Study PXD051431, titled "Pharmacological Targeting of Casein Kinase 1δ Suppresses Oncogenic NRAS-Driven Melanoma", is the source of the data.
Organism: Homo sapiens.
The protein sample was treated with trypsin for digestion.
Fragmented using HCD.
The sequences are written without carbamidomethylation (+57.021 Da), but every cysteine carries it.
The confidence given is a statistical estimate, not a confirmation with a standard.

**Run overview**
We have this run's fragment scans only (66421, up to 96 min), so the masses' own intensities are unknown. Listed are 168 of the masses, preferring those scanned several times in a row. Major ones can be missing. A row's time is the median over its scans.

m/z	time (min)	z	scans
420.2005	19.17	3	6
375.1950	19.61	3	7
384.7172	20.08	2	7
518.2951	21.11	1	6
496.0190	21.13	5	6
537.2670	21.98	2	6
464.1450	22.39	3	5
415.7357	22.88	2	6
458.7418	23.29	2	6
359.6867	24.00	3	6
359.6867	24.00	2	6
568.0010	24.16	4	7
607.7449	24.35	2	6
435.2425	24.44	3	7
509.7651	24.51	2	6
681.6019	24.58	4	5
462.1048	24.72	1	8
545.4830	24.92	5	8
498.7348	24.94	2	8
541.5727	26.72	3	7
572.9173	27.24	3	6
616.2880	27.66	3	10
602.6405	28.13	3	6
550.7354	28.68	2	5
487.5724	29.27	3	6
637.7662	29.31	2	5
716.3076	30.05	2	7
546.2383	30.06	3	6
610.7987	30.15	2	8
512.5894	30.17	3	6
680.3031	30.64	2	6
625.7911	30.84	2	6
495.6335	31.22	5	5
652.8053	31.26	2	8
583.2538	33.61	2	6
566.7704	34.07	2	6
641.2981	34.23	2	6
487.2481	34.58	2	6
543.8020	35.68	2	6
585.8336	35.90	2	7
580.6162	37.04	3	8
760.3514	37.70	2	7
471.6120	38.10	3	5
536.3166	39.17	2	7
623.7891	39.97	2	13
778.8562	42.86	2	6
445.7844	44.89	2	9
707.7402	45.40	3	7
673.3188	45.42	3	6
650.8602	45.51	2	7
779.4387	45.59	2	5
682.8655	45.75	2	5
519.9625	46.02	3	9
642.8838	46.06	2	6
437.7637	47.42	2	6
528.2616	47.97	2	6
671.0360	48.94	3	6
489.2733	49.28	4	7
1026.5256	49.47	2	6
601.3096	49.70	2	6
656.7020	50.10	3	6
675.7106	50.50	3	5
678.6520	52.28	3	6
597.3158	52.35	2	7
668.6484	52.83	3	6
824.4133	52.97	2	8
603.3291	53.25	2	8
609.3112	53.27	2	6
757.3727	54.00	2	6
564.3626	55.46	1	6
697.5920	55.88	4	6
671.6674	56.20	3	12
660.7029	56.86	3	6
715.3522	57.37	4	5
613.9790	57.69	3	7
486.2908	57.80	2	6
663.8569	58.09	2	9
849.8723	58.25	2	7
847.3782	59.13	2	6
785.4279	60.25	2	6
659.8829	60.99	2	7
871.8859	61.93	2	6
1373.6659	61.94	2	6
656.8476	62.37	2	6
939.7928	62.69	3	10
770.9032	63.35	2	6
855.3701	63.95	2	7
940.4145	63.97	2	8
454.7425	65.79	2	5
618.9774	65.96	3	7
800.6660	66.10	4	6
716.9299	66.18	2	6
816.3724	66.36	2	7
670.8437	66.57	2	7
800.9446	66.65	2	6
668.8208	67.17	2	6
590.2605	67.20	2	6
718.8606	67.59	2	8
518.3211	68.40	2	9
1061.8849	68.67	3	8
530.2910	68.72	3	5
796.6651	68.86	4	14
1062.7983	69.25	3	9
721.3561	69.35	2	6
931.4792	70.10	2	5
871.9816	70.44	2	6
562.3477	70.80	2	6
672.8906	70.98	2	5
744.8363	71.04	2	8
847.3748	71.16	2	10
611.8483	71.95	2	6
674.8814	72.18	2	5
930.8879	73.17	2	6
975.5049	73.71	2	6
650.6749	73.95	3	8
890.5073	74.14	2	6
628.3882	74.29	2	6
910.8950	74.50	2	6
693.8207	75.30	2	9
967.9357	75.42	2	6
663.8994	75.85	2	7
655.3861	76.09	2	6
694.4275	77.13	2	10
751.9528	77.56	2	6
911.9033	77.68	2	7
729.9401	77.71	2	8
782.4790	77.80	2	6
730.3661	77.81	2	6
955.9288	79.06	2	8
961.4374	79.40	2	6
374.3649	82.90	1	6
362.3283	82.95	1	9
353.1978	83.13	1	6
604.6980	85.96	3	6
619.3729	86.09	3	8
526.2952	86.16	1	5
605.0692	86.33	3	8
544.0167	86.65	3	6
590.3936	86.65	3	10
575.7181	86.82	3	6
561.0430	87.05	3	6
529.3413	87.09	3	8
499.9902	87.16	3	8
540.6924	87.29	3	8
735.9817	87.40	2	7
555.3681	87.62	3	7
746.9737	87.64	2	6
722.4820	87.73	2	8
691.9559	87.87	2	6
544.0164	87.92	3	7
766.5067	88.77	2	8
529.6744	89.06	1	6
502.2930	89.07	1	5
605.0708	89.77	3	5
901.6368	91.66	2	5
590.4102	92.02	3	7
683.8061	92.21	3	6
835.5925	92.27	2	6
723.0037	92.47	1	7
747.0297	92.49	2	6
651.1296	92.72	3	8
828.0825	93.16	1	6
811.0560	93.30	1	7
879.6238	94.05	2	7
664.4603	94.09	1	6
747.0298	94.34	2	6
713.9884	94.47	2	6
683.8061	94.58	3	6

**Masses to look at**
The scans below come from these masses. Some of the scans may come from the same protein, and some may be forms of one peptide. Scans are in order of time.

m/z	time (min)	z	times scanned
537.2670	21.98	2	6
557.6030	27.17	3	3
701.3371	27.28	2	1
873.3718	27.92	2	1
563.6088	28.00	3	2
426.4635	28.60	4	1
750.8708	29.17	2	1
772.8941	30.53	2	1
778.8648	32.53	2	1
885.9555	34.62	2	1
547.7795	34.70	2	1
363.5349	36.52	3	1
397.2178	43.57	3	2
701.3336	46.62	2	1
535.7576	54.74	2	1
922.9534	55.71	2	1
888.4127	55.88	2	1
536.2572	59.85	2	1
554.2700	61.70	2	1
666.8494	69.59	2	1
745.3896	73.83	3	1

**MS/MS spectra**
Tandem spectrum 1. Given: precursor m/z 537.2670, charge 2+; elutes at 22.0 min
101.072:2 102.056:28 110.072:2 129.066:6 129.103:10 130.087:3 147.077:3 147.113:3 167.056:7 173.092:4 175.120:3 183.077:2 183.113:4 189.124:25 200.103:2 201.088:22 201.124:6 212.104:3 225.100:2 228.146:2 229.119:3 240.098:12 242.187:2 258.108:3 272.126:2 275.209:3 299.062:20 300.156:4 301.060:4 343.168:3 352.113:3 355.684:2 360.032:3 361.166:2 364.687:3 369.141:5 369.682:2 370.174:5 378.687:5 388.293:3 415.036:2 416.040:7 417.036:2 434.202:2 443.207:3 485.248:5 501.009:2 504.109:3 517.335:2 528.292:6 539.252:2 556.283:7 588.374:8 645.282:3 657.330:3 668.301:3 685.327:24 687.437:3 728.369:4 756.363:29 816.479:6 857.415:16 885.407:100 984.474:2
Likeliest peptide: AREQAEAEVA (confidence 0.99)
Fragment ions: 101.072 is Q immonium; 102.056 is E immonium; 173.092 is AE-CO internal; 183.077 is AE-H2O internal; 189.124 is y2; 200.103 is QA internal; 201.088 is AE internal; 201.124 is EV-CO internal; 228.146 is b2; 229.119 is EV internal; 240.098 is EQ-H2O internal; 258.108 is EQ internal; 272.126 is AEA internal; 300.156 is y3-H2O; 343.168 is b6 2+; 369.682 is b7-H2O 2+; 370.174 is b7-NH3 2+; 378.687 is b7 2+; 434.202 is b8-H2O 2+; 443.207 is b8 2+; 485.248 is b4; 528.292 is a5; 539.252 is b5-NH3; 556.283 is b5; 657.330 is a6; 668.301 is b6-NH3; 685.327 is b6; 728.369 is a7; 756.363 is b7; 857.415 is a8; 885.407 is b8; 984.474 is b9

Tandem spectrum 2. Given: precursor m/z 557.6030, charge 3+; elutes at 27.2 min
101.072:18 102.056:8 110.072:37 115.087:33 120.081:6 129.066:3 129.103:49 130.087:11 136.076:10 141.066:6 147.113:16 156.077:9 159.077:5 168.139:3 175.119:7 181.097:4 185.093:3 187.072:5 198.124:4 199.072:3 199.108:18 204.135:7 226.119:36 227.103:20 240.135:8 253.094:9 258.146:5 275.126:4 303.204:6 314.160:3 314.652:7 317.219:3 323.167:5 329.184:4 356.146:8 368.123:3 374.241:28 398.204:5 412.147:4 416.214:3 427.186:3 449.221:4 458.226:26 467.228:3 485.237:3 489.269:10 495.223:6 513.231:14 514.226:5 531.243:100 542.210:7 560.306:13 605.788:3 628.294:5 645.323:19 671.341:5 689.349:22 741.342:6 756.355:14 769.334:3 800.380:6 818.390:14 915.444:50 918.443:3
Likeliest peptide: KEASDPQPEEADGGLK (confidence 0.99)
Fragment ions: 101.072 is Q immonium; 102.056 is E immonium; 129.103 is y1-H2O; 130.087 is y1-NH3; 141.066 is AS-H2O internal; 147.113 is y1; 159.077 is AS internal; 187.072 is AD internal; 198.124 is PQ-CO internal; 199.108 is PE-CO internal; 226.119 is PQ internal; 227.103 is PE internal; 240.135 is b2-H2O; 258.146 is b2; 314.652 is b6 2+; 317.219 is y3; 329.184 is b3; 356.146 is PEE internal; 374.241 is y4; 398.204 is b4-H2O; 416.214 is b4; 427.186 is PEEA internal; 449.221 is y9-H2O 2+; 458.226 is y9 2+; 489.269 is y5; 513.231 is b5-H2O; 531.243 is b5; 542.210 is PEEAD internal; 560.306 is y6; 628.294 is b6; 671.341 is y7-H2O; 689.349 is y7; 756.355 is b7; 800.380 is y8-H2O; 818.390 is y8; 915.444 is y9

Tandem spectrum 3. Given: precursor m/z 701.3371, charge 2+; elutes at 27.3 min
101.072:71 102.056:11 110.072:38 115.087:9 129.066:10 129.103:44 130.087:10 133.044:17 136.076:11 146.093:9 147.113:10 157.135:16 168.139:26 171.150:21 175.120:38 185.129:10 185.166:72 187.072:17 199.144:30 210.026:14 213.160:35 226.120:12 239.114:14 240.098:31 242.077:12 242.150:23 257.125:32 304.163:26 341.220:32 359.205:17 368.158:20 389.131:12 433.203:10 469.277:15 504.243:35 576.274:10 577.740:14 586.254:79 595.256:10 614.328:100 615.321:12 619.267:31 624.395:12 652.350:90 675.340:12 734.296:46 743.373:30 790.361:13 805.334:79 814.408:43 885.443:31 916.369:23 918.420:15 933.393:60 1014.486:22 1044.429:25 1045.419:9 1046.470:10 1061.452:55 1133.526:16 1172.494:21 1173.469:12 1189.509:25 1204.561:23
Likeliest peptide: VLQQQADDAEER (confidence 0.99)
Fragment ions: 101.072 is Q immonium; 102.056 is E immonium; 175.120 is y1; 185.166 is a2; 187.072 is AD internal; 213.160 is b2; 242.150 is LQ internal; 257.125 is QQ internal; 304.163 is y2; 341.220 is b3; 433.203 is y3; 469.277 is b4; 504.243 is y4; 586.254 is y10-H2O 2+; 595.256 is y10 2+; 619.267 is y5; 734.296 is y6; 805.334 is y7; 916.369 is y8-NH3; 933.393 is y8; 1044.429 is y9-NH3; 1061.452 is y9; 1172.494 is y10-NH3; 1189.509 is y10

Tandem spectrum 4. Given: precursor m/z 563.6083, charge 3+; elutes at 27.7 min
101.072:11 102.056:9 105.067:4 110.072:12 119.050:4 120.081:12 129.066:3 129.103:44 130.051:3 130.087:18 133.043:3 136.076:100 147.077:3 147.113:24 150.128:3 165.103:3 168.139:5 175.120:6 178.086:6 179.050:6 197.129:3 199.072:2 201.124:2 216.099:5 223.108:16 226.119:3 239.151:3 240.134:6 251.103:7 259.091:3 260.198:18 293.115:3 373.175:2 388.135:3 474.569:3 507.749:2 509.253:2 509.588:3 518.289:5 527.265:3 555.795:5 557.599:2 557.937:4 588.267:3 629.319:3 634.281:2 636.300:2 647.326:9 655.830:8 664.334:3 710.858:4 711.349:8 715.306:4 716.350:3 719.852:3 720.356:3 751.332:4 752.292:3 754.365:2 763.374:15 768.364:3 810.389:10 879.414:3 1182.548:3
Likeliest peptide: YSQKEDKYEEEIK (confidence 0.99)
Fragment ions: 101.072 is Q immonium; 102.056 is E immonium; 129.103 is y1-H2O; 130.087 is y1-NH3; 136.076 is Y immonium; 147.113 is y1; 216.099 is SQ internal; 223.108 is a2; 251.103 is b2; 259.091 is EE internal; 260.198 is y2; 293.115 is YE internal; 373.175 is KED internal; 388.135 is EEE internal; 509.253 is y12 3+; 509.588 is y12 3+ 13C; 518.289 is y4; 527.265 is y8 2+; 557.599 is precursor-H2O 3+; 557.937 is precursor-NH3 3+; 629.319 is y5-H2O; 636.300 is b5; 647.326 is y5; 655.830 is y10 2+; 710.858 is y11-H2O 2+; 711.349 is y11-NH3 2+; 715.306 is b11 2+; 719.852 is y11 2+; 720.356 is y11 2+ 13C; 751.332 is b6; 754.365 is y12-H2O 2+; 763.374 is y12 2+; 810.389 is y6; 879.414 is b7; 1182.548 is y9

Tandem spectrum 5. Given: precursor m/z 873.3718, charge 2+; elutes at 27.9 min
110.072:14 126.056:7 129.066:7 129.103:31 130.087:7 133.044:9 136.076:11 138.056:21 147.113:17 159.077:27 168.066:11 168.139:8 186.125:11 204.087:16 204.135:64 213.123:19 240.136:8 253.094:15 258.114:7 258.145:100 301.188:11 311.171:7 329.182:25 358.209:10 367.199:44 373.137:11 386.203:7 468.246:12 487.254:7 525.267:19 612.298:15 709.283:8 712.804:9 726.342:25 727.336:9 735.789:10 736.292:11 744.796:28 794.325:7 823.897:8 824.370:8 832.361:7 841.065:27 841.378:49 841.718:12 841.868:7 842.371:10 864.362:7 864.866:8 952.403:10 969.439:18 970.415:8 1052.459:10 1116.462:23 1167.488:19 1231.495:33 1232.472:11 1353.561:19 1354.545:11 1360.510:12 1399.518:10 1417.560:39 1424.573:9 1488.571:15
Likeliest peptide: TGVAGEDM(+15.99)QDNSGTYGK (confidence 0.99)
Fragment ions: 129.066 is AG internal; 129.103 is y1-H2O; 130.087 is y1-NH3; 136.076 is Y immonium; 147.113 is y1; 159.077 is b2; 186.125 is y2-H2O; 204.135 is y2; 240.136 is b3-H2O; 258.145 is b3; 301.188 is a4; 311.171 is b4-H2O; 329.182 is b4; 358.209 is a5; 367.199 is y3; 373.137 is AGED internal; 386.203 is b5; 468.246 is y4; 525.267 is y5; 612.298 is y6; 709.283 is y13 2+; 712.804 is y14-CH4SO 2+; 726.342 is y7; 735.789 is y14-H2O 2+; 736.292 is y14-NH3 2+; 744.796 is y14 2+; 794.325 is y15 2+; 841.378 is y8; 864.362 is precursor-H2O 2+; 864.866 is precursor-NH3 2+; 952.403 is y9-NH3; 969.439 is y9; 1052.459 is y10-CH4SO; 1116.462 is y10; 1167.488 is y11-CH4SO; 1231.495 is y11; 1353.561 is y13-CH4SO; 1417.560 is y13

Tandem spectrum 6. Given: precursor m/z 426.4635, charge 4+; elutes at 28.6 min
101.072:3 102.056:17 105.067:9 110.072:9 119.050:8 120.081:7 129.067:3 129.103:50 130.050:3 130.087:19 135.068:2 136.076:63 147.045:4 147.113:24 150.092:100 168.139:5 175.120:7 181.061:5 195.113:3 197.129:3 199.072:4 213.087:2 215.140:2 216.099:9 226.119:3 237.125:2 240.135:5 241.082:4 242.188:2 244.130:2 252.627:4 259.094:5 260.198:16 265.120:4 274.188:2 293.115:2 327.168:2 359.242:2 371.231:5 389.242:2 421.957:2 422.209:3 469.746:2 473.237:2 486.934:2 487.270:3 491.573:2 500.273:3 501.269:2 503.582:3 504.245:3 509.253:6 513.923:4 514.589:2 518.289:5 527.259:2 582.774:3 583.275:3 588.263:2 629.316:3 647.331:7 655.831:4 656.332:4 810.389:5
Likeliest peptide: unassigned

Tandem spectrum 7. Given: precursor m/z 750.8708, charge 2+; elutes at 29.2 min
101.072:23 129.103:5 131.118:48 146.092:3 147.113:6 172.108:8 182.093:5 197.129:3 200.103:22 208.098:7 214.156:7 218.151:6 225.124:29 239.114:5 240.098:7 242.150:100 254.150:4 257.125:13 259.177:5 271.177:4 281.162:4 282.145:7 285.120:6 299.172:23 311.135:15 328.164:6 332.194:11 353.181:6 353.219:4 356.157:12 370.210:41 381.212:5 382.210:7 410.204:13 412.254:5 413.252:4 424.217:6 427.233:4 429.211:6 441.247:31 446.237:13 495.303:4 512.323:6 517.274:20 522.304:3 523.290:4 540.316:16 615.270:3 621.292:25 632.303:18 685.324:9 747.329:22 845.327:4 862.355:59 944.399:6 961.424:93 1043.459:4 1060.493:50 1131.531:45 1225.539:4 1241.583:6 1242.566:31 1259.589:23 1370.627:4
Likeliest peptide: LQQAVVDDDANNAK (confidence 0.99)
Fragment ions: 101.072 is Q immonium; 129.103 is y1-H2O; 147.113 is y1; 172.108 is QA-CO internal; 200.103 is QA internal; 214.156 is a2; 218.151 is y2; 225.124 is b2-NH3; 242.150 is b2; 257.125 is QQ internal; 299.172 is QAV internal; 328.164 is QQA internal; 332.194 is y3; 353.181 is b3-NH3; 370.210 is b3; 413.252 is a4; 424.217 is b4-NH3; 427.233 is QQAV internal; 429.211 is y4-NH3; 441.247 is b4; 446.237 is y4; 512.323 is a5; 517.274 is y5; 522.304 is b5-H2O; 523.290 is b5-NH3; 540.316 is b5; 615.270 is y6-NH3; 621.292 is y12-H2O 2+; 632.303 is y6; 685.324 is y13-H2O 2+; 747.329 is y7; 845.327 is y8-NH3; 862.355 is y8; 944.399 is y9-NH3; 961.424 is y9; 1043.459 is y10-NH3; 1060.493 is y10; 1131.531 is y11; 1241.583 is y12-H2O; 1242.566 is y12-NH3; 1259.589 is y12; 1370.627 is y13-NH3

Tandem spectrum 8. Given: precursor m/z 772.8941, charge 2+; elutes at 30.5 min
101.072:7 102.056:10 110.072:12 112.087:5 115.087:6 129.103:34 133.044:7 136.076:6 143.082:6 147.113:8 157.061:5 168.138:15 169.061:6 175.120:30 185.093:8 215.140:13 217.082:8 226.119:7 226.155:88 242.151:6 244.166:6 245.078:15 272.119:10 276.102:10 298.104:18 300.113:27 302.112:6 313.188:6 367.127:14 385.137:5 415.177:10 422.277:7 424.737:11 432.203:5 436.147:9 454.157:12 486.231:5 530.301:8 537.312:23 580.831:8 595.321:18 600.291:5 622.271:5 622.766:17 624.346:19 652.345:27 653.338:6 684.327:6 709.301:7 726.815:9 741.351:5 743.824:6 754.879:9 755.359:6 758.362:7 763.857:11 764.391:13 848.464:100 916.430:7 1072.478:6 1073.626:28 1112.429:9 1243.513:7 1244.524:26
Likeliest peptide: AN(-17.03)ESSPKPVGPPPER (confidence 0.75)
Fragment ions: 102.056 is E immonium; 112.087 is R-NH3 immonium; 169.061 is b2; 175.120 is y1; 298.104 is b3; 313.188 is SPK internal; 367.127 is b4-H2O; 385.137 is b4; 422.277 is PKPV internal; 424.737 is y8 2+; 454.157 is b5-H2O; 537.312 is y10 2+; 580.831 is y11 2+; 595.321 is y5; 624.346 is y12 2+; 652.345 is y6; 848.464 is y8; 1073.626 is y10

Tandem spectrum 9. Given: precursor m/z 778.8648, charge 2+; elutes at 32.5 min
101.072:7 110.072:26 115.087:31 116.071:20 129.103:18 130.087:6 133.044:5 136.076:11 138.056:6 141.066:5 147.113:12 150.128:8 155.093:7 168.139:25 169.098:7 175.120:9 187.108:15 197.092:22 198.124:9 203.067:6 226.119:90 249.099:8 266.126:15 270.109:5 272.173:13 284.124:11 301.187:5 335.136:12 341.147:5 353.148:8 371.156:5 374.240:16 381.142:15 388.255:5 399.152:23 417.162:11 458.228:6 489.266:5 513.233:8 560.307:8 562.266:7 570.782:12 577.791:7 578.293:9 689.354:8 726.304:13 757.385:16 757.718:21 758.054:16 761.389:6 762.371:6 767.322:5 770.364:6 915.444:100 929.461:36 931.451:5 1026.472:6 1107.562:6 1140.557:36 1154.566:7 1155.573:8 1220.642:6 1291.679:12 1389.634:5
Compared with scan 2, the neutral mass is about 114.07 Da lighter. The peaks in common include scan 2's y1, y4, y5, y6, y7, y9 and y9 2+. Shifted by that mass: scan 2's b5 to 417.162 (b4 here).
Likeliest peptide: E(+14.02)ASDPQPEEADGGLK (confidence 0.80) or EASD(+14.02)PQPEEADGGLK (confidence 0.10)
These differ only in where the modification sits.
Fragment ions, assuming the first: 101.072 is Q immonium; 116.071 is a1; 129.103 is y1-H2O; 130.087 is y1-NH3; 147.113 is y1; 187.108 is a2; 197.092 is b2-H2O; 284.124 is b3-H2O; 341.147 is DPQ internal; 371.156 is ASDP internal; 374.240 is y4; 399.152 is b4-H2O; 417.162 is b4; 458.228 is y9 2+; 489.266 is y5; 560.307 is y6; 562.266 is y11-NH3 2+; 570.782 is y11 2+; 689.354 is y7; 915.444 is y9; 1026.472 is y10-NH3; 1140.557 is y11

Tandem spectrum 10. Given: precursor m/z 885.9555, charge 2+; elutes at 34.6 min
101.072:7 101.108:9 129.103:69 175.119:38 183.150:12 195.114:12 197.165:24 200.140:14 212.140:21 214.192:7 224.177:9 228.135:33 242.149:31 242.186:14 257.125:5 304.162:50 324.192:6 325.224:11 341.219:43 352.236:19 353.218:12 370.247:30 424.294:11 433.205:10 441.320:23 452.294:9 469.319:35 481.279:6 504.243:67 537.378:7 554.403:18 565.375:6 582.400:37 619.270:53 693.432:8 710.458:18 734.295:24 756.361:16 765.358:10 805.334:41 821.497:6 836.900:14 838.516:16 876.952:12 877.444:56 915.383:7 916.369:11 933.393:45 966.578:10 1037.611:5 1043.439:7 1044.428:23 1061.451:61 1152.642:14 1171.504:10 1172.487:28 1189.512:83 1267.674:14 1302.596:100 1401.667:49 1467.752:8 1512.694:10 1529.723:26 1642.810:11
Compared with scan 3, this peptide measures about 369.24 Da heavier. The peaks in common include scan 3's y3, y4, y5, y6, y7, y8, y9 and y10. Moved by the same mass: that scan's b2 to 582.400 (b5 here), b3 to 710.458 (b6 here), b4 to 838.516 (b7 here).
Likeliest peptide: KIQVLQQQADDAEER (confidence 0.99)
Fragment ions: 101.072 is Q immonium; 101.108 is a1; 175.119 is y1; 200.140 is QV-CO internal; 214.192 is a2; 224.177 is b2-H2O; 228.135 is QV internal; 242.149 is IQ internal; 242.186 is b2; 257.125 is QQ internal; 304.162 is y2; 341.219 is IQV internal; 352.236 is b3-H2O; 353.218 is b3-NH3; 370.247 is b3; 433.205 is y3; 441.320 is a4; 469.319 is b4; 504.243 is y4; 554.403 is a5; 565.375 is b5-NH3; 582.400 is b5; 619.270 is y5; 693.432 is b6-NH3; 710.458 is b6; 734.295 is y6; 756.361 is y13-H2O 2+; 765.358 is y13 2+; 805.334 is y7; 821.497 is b7-NH3; 838.516 is b7; 876.952 is precursor-H2O 2+; 877.444 is precursor-NH3 2+; 915.383 is y8-H2O; 916.369 is y8-NH3; 933.393 is y8; 966.578 is b8; 1037.611 is b9; 1043.439 is y9-H2O; 1044.428 is y9-NH3; 1061.451 is y9; 1152.642 is b10; 1171.504 is y10-H2O; 1172.487 is y10-NH3; 1189.512 is y10; 1267.674 is b11; 1302.596 is y11; 1401.667 is y12; 1467.752 is b13; 1512.694 is y13-NH3; 1529.723 is y13; 1642.810 is y14

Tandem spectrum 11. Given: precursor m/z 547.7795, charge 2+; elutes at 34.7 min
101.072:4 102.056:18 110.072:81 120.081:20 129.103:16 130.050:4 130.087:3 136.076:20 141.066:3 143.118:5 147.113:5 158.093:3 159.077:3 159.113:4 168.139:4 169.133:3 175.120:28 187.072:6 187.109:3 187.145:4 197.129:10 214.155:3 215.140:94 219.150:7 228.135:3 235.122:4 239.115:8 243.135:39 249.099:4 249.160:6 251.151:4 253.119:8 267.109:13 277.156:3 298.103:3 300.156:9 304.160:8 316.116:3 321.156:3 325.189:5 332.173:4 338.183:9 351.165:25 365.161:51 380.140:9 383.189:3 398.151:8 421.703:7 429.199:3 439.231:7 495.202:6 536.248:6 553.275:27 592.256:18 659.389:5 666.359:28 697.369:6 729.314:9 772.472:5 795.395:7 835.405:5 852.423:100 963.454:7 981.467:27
Likeliest peptide: LEGEINTYR (confidence 0.99)
Fragment ions: 102.056 is E immonium; 136.076 is Y immonium; 158.093 is y1-NH3; 159.077 is EG-CO internal; 175.120 is y1; 187.072 is EG internal; 215.140 is a2; 228.135 is IN internal; 243.135 is b2; 298.103 is EGE-H2O internal; 300.156 is b3; 316.116 is EGE internal; 321.156 is y2-NH3; 338.183 is y2; 429.199 is b4; 439.231 is y3; 536.248 is y4-NH3; 553.275 is y4; 666.359 is y5; 795.395 is y6; 835.405 is y7-NH3; 852.423 is y7; 963.454 is y8-H2O; 981.467 is y8

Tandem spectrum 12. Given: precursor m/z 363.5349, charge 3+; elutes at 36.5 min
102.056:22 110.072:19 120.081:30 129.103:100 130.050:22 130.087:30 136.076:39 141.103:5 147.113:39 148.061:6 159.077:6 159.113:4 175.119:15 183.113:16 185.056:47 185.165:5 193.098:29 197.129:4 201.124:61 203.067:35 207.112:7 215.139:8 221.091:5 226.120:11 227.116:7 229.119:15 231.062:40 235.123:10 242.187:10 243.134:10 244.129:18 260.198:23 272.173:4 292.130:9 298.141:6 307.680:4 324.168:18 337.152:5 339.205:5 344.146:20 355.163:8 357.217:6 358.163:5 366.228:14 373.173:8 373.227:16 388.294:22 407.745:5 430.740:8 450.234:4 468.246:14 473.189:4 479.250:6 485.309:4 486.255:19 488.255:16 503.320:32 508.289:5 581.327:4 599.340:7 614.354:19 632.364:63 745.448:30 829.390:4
Likeliest peptide: IDDLEDKLK (confidence 0.99)
Fragment ions: 102.056 is E immonium; 129.103 is y1-H2O; 130.087 is y1-NH3; 147.113 is y1; 201.124 is a2; 229.119 is b2; 242.187 is y2-H2O; 260.198 is y2; 307.680 is y5-H2O 2+; 344.146 is b3; 355.163 is EDK-H2O internal; 357.217 is DKL internal; 358.163 is DLE internal; 373.173 is EDK internal; 373.227 is y6 2+; 388.294 is y3; 430.740 is y7 2+; 473.189 is DDLE internal; 479.250 is y8-H2O 2+; 485.309 is y4-H2O; 486.255 is LEDK internal; 488.255 is y8 2+; 503.320 is y4; 614.354 is y5-H2O; 632.364 is y5; 745.448 is y6; 829.390 is b7

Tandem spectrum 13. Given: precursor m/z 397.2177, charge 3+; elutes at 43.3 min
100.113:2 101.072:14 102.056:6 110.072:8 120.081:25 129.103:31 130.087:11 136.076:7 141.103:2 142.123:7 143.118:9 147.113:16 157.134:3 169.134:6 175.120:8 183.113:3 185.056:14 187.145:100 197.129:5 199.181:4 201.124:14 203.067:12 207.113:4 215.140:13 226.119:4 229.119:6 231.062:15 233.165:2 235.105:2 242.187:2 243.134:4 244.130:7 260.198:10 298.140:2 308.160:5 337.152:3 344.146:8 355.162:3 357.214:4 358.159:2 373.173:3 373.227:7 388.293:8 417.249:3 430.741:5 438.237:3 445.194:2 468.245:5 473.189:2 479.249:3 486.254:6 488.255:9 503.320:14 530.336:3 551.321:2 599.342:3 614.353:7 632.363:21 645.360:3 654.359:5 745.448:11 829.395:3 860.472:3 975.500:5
Relative to scan 12, the neutral mass is about 101.05 Da heavier. Recurring here: scan 12's y2, y3, y4, y5, y6, y6 2+, y7 2+ and y8 2+. Shifted by that mass: scan 12's b3 to 445.194 (b4 here).
Likeliest peptide: TIDDLEDKLK (confidence 0.99)
Fragment ions: 102.056 is E immonium; 129.103 is y1-H2O; 130.087 is y1-NH3; 147.113 is y1; 187.145 is a2; 197.129 is b2-H2O; 201.124 is ID-CO internal; 203.067 is DD-CO internal; 215.140 is b2; 229.119 is ID internal; 231.062 is DD internal; 242.187 is y2-H2O; 243.134 is LE internal; 244.130 is DK internal; 260.198 is y2; 344.146 is IDD internal; 355.162 is EDK-H2O internal; 357.214 is DKL internal; 358.159 is DLE internal; 373.173 is EDK internal; 373.227 is y6 2+; 388.293 is y3; 430.741 is y7 2+; 445.194 is b4; 473.189 is DDLE internal; 479.249 is y8-H2O 2+; 486.254 is LEDK internal; 488.255 is y8 2+; 503.320 is y4; 614.353 is y5-H2O; 632.363 is y5; 745.448 is y6; 860.472 is y7; 975.500 is y8

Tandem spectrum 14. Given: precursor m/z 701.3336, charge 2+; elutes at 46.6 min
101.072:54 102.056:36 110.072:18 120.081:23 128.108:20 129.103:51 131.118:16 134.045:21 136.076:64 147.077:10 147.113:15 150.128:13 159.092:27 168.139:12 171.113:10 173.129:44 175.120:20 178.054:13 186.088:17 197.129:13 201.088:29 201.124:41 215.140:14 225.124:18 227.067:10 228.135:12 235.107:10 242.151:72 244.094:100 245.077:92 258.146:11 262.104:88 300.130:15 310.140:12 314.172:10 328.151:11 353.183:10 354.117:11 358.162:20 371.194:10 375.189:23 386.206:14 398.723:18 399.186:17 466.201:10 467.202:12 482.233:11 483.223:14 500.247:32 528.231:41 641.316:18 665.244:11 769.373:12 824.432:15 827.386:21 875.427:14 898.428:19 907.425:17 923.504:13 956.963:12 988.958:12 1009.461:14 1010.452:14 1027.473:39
Likeliest peptide: SLGQNPTEAELQD (confidence 0.99)
Fragment ions: 101.072 is Q immonium; 102.056 is E immonium; 134.045 is y1; 171.113 is LG internal; 173.129 is a2; 186.088 is GQ internal; 201.088 is EA internal; 201.124 is b2; 242.151 is LQ internal; 244.094 is y2-H2O; 245.077 is y2-NH3; 258.146 is b3; 262.104 is y2; 300.130 is GQN internal; 310.140 is PTE-H2O internal; 314.172 is AEL internal; 328.151 is PTE internal; 353.183 is ELQ-H2O internal; 358.162 is y3-NH3; 371.194 is ELQ internal; 375.189 is y3; 386.206 is b4; 399.186 is PTEA internal; 482.233 is b5-H2O; 483.223 is b5-NH3; 500.247 is b5; 528.231 is PTEAE internal; 641.316 is PTEAEL internal; 827.386 is b8; 898.428 is b9; 1009.461 is b10-H2O; 1010.452 is b10-NH3; 1027.473 is b10

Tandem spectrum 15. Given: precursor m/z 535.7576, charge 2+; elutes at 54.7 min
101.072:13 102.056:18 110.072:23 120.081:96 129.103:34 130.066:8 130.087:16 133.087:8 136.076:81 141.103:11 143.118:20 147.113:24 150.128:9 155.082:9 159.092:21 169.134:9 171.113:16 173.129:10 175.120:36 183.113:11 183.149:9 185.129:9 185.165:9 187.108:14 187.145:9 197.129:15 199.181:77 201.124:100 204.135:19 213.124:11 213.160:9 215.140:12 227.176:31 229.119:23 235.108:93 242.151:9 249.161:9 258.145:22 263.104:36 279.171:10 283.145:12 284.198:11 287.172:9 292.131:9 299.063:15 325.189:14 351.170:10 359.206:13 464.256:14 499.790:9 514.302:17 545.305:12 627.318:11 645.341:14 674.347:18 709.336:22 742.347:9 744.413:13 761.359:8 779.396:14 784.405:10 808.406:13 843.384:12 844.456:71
Likeliest peptide: DFVNMM(+15.99)LGK (confidence 0.90) or DFVNM(+15.99)MLGK (confidence 0.05)
These differ only in where the modification sits.
Fragment ions, assuming the first: 120.081 is F immonium; 129.103 is y1-H2O; 130.087 is y1-NH3; 147.113 is y1; 187.108 is y2-NH3; 204.135 is y2; 235.108 is a2; 263.104 is b2; 464.256 is y4; 645.341 is y6-CH4SO; 709.336 is y6; 744.413 is y7-CH4SO; 808.406 is y7

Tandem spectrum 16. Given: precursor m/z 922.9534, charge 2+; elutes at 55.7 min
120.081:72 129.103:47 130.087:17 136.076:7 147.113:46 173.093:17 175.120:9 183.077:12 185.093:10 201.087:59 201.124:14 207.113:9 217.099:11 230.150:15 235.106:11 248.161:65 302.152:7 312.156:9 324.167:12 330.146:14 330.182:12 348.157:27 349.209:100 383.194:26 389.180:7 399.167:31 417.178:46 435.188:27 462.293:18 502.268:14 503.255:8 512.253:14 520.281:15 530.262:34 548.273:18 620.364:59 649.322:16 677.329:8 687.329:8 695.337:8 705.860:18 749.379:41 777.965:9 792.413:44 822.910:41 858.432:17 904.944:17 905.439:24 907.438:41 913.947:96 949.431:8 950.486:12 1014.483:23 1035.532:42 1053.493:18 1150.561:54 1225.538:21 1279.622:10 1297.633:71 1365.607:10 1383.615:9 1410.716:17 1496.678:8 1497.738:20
Likeliest peptide: EAFSLFDKDGDGTITTK (confidence 0.99)
Fragment ions: 120.081 is F immonium; 129.103 is y1-H2O; 130.087 is y1-NH3; 147.113 is y1; 173.093 is a2; 183.077 is b2-H2O; 201.087 is b2; 201.124 is SL internal; 207.113 is FS-CO internal; 217.099 is FS-H2O internal; 230.150 is y2-H2O; 235.106 is FS internal; 248.161 is y2; 330.146 is b3-H2O; 348.157 is b3; 349.209 is y3; 417.178 is b4-H2O; 435.188 is b4; 462.293 is y4; 520.281 is a5; 530.262 is b5-H2O; 548.273 is b5; 620.364 is y6; 649.322 is y12 2+; 677.329 is b6-H2O; 695.337 is b6; 705.860 is y13 2+; 749.379 is y14 2+; 792.413 is y8; 822.910 is y15 2+; 858.432 is y16 2+; 907.438 is y9; 913.947 is precursor-H2O 2+; 1035.532 is y10; 1053.493 is b9; 1150.561 is y11; 1225.538 is b11; 1279.622 is y12-H2O; 1297.633 is y12; 1365.607 is b13-H2O; 1383.615 is b13; 1410.716 is y13; 1497.738 is y14

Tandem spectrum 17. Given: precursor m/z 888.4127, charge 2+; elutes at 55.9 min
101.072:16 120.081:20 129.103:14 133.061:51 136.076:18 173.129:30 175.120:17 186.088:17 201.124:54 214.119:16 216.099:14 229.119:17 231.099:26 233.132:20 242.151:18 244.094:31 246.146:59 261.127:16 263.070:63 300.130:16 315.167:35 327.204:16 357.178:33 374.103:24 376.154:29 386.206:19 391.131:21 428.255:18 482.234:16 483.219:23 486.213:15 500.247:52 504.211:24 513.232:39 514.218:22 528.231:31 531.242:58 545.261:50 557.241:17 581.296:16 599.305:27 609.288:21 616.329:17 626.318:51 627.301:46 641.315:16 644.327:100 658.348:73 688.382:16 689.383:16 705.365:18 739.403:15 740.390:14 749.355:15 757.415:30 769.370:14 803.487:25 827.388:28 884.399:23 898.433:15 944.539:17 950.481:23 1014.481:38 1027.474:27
Relative to scan 14, the neutral mass is about 374.16 Da heavier. Shared peaks include scan 14's b2, b4, b5, b8, b9 and b10. Moved by the same mass: scan 14's y3 to 749.355 (y6 here).
Likeliest peptide: SLGQNPTEAELQDM(+15.99)IN (confidence 0.99)
Fragment ions: 101.072 is Q immonium; 133.061 is y1; 173.129 is a2; 201.124 is b2; 229.119 is y2-NH3; 246.146 is y2; 300.130 is GQN internal; 357.178 is LQD internal; 376.154 is y3-NH3; 386.206 is b4; 391.131 is QDM(+15.99) internal; 482.234 is b5-H2O; 483.219 is b5-NH3; 500.247 is b5; 504.211 is LQDM(+15.99) internal; 528.231 is PTEAE internal; 641.315 is PTEAEL internal; 749.355 is y6; 827.388 is b8; 898.433 is b9; 1014.481 is y9-CH4SO; 1027.474 is b10

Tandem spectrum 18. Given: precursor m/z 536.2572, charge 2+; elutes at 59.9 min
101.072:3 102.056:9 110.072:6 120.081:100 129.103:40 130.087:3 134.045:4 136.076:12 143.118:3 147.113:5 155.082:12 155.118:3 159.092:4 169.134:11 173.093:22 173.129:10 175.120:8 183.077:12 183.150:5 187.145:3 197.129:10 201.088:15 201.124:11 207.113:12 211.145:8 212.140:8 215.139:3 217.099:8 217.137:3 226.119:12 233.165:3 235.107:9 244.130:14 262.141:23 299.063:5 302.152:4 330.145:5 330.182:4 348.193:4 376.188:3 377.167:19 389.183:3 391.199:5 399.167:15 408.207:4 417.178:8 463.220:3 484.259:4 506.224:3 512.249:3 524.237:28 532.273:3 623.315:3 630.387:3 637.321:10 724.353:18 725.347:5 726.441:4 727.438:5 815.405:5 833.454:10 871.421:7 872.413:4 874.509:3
Against scan 16, the neutral mass is about 773.39 Da lighter. The peaks in common include scan 16's b2. Shifted by that mass: that scan's y9 to 134.045 (y1 here), y10 to 262.141 (y2 here), y11 to 377.167 (y3 here), y12 to 524.237 (y4 here), y13 to 637.321 (y5 here).
Likeliest peptide: EAFSLFDKD (confidence 0.99)
Fragment ions: 102.056 is a1; 120.081 is F immonium; 134.045 is y1; 173.093 is a2; 173.129 is SL-CO internal; 183.077 is b2-H2O; 201.088 is b2; 201.124 is SL internal; 207.113 is FS-CO internal; 217.099 is FS-H2O internal; 235.107 is FS internal; 244.130 is y2-H2O; 262.141 is y2; 330.145 is b3-H2O; 330.182 is FSL-H2O internal; 348.193 is FSL internal; 376.188 is LFD internal; 377.167 is y3; 391.199 is FDK internal; 417.178 is b4-H2O; 463.220 is y8-NH3 2+; 506.224 is y4-H2O; 524.237 is y4; 637.321 is y5; 724.353 is y6; 871.421 is y7

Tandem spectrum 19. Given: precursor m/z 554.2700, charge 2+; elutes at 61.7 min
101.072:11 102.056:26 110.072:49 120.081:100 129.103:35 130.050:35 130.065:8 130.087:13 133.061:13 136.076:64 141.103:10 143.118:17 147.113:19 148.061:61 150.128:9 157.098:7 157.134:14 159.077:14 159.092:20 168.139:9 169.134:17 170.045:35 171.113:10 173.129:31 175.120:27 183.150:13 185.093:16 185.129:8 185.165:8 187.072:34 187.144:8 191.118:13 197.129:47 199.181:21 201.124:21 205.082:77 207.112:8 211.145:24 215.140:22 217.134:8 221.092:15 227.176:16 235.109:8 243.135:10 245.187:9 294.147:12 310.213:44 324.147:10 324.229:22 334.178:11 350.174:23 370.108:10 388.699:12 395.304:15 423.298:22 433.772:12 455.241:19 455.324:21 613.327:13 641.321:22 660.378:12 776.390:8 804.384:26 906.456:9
Likeliest peptide: AFVHWYVGE (confidence 0.98)
Fragment ions: 102.056 is E immonium; 110.072 is H immonium; 120.081 is F immonium; 130.050 is y1-H2O; 136.076 is Y immonium; 148.061 is y1; 159.092 is W immonium; 187.072 is y2-H2O; 191.118 is a2; 205.082 is y2; 455.241 is b4; 613.327 is a5; 641.321 is b5; 776.390 is a6; 804.384 is b6

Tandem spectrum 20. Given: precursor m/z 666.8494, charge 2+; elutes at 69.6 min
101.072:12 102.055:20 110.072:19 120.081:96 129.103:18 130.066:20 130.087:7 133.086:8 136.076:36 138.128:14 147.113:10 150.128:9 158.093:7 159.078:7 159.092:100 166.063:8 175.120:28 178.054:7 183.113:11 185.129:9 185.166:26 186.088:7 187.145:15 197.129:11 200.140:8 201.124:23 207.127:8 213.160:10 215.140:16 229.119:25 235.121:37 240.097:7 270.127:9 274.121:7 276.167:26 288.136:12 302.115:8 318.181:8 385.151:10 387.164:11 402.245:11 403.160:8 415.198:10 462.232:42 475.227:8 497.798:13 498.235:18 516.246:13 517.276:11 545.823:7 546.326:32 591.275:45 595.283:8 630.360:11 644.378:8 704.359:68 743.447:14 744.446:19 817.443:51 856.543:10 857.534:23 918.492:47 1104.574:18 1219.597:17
Likeliest peptide: IDWTLLEGETR (confidence 0.99)
Fragment ions: 102.055 is E immonium; 158.093 is y1-NH3; 159.092 is W immonium; 175.120 is y1; 187.145 is TL-CO internal; 197.129 is TL-H2O internal; 201.124 is a2; 215.140 is TL internal; 229.119 is b2; 270.127 is WT-H2O internal; 274.121 is DW-CO internal; 276.167 is y2; 288.136 is WT internal; 302.115 is DW internal; 385.151 is DWT-H2O internal; 403.160 is DWT internal; 415.198 is b3; 462.232 is y4; 498.235 is b4-H2O; 516.246 is b4; 591.275 is y5; 704.359 is y6; 817.443 is y7; 918.492 is y8; 1104.574 is y9; 1219.597 is y10

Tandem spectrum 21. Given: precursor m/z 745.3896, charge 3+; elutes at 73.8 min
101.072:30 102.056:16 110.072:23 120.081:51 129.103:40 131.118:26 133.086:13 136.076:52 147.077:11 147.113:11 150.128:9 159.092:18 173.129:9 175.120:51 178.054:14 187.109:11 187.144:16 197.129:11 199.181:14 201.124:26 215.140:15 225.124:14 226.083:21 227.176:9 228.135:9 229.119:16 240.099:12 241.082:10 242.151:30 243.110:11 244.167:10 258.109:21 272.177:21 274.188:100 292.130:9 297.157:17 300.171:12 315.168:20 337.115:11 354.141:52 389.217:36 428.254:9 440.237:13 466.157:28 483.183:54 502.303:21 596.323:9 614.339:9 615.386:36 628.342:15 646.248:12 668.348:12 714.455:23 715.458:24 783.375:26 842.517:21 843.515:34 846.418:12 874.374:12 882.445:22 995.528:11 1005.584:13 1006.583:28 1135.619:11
Likeliest peptide: no peptide assigned

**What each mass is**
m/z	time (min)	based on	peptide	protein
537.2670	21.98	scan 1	AREQAEAEVA	TPM3 (or a close relative)
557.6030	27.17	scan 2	KEASDPQPEEADGGLK	CAPZA1
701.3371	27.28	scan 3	VLQQQADDAEER	TPM3 (or a close relative)
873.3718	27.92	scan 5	TGVAGEDM(+15.99)QDNSGTYGK	PRKCD
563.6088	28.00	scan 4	YSQKEDKYEEEIK	TPM3 (or a close relative)
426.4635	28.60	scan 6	unlabelled	-
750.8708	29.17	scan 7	LQQAVVDDDANNAK	CD81
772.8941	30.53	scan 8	AN(-17.03)ESSPKPVGPPPER (uncertain)	AIF1L, if the peptide is right
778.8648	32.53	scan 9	E(+14.02)ASDPQPEEADGGLK (site uncertain)	CAPZA1
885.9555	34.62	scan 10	KIQVLQQQADDAEER	TPM3 (or a close relative)
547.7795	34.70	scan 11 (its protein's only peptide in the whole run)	LEGEINTYR	KRT32 (or a close relative), a contaminant (rests on one peptide)
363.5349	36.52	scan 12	IDDLEDKLK	TPM3
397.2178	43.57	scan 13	TIDDLEDKLK	TPM3
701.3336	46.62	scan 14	SLGQNPTEAELQD	CALM1
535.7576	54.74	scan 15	DFVNMM(+15.99)LGK (site uncertain)	AIF1L
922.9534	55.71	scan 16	EAFSLFDKDGDGTITTK	CALM1
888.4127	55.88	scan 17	SLGQNPTEAELQDM(+15.99)IN	CALM1
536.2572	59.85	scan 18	EAFSLFDKD	CALM1 (or a close relative)
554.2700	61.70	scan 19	AFVHWYVGE	TUBA1B (or a close relative)
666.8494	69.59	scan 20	IDWTLLEGETR	PLS3
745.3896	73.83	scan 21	unlabelled	-

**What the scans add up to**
- Scans 1, 3, 4, 10, 12 and 13: 6 peptides of Isoform 2 of Tropomyosin alpha-3 chain (TPM3, P06753-2). These scans cover residues 13-27, 41-50, 178-190 and 216-225 of its 248 residues. 4 of the peptides could also come from a close relative.
- Scans 2 and 9: 2 peptides of F-actin-capping protein subunit alpha-1 (CAPZA1, P52907). These scans cover residues 103-118 of its 286 residues.
- Scans 14, 16, 17 and 18: 4 peptides of Calmodulin-1 (CALM1, P0DP23). These scans cover residues 15-31 and 39-54 of its 149 residues. 1 of the peptides could also come from a close relative.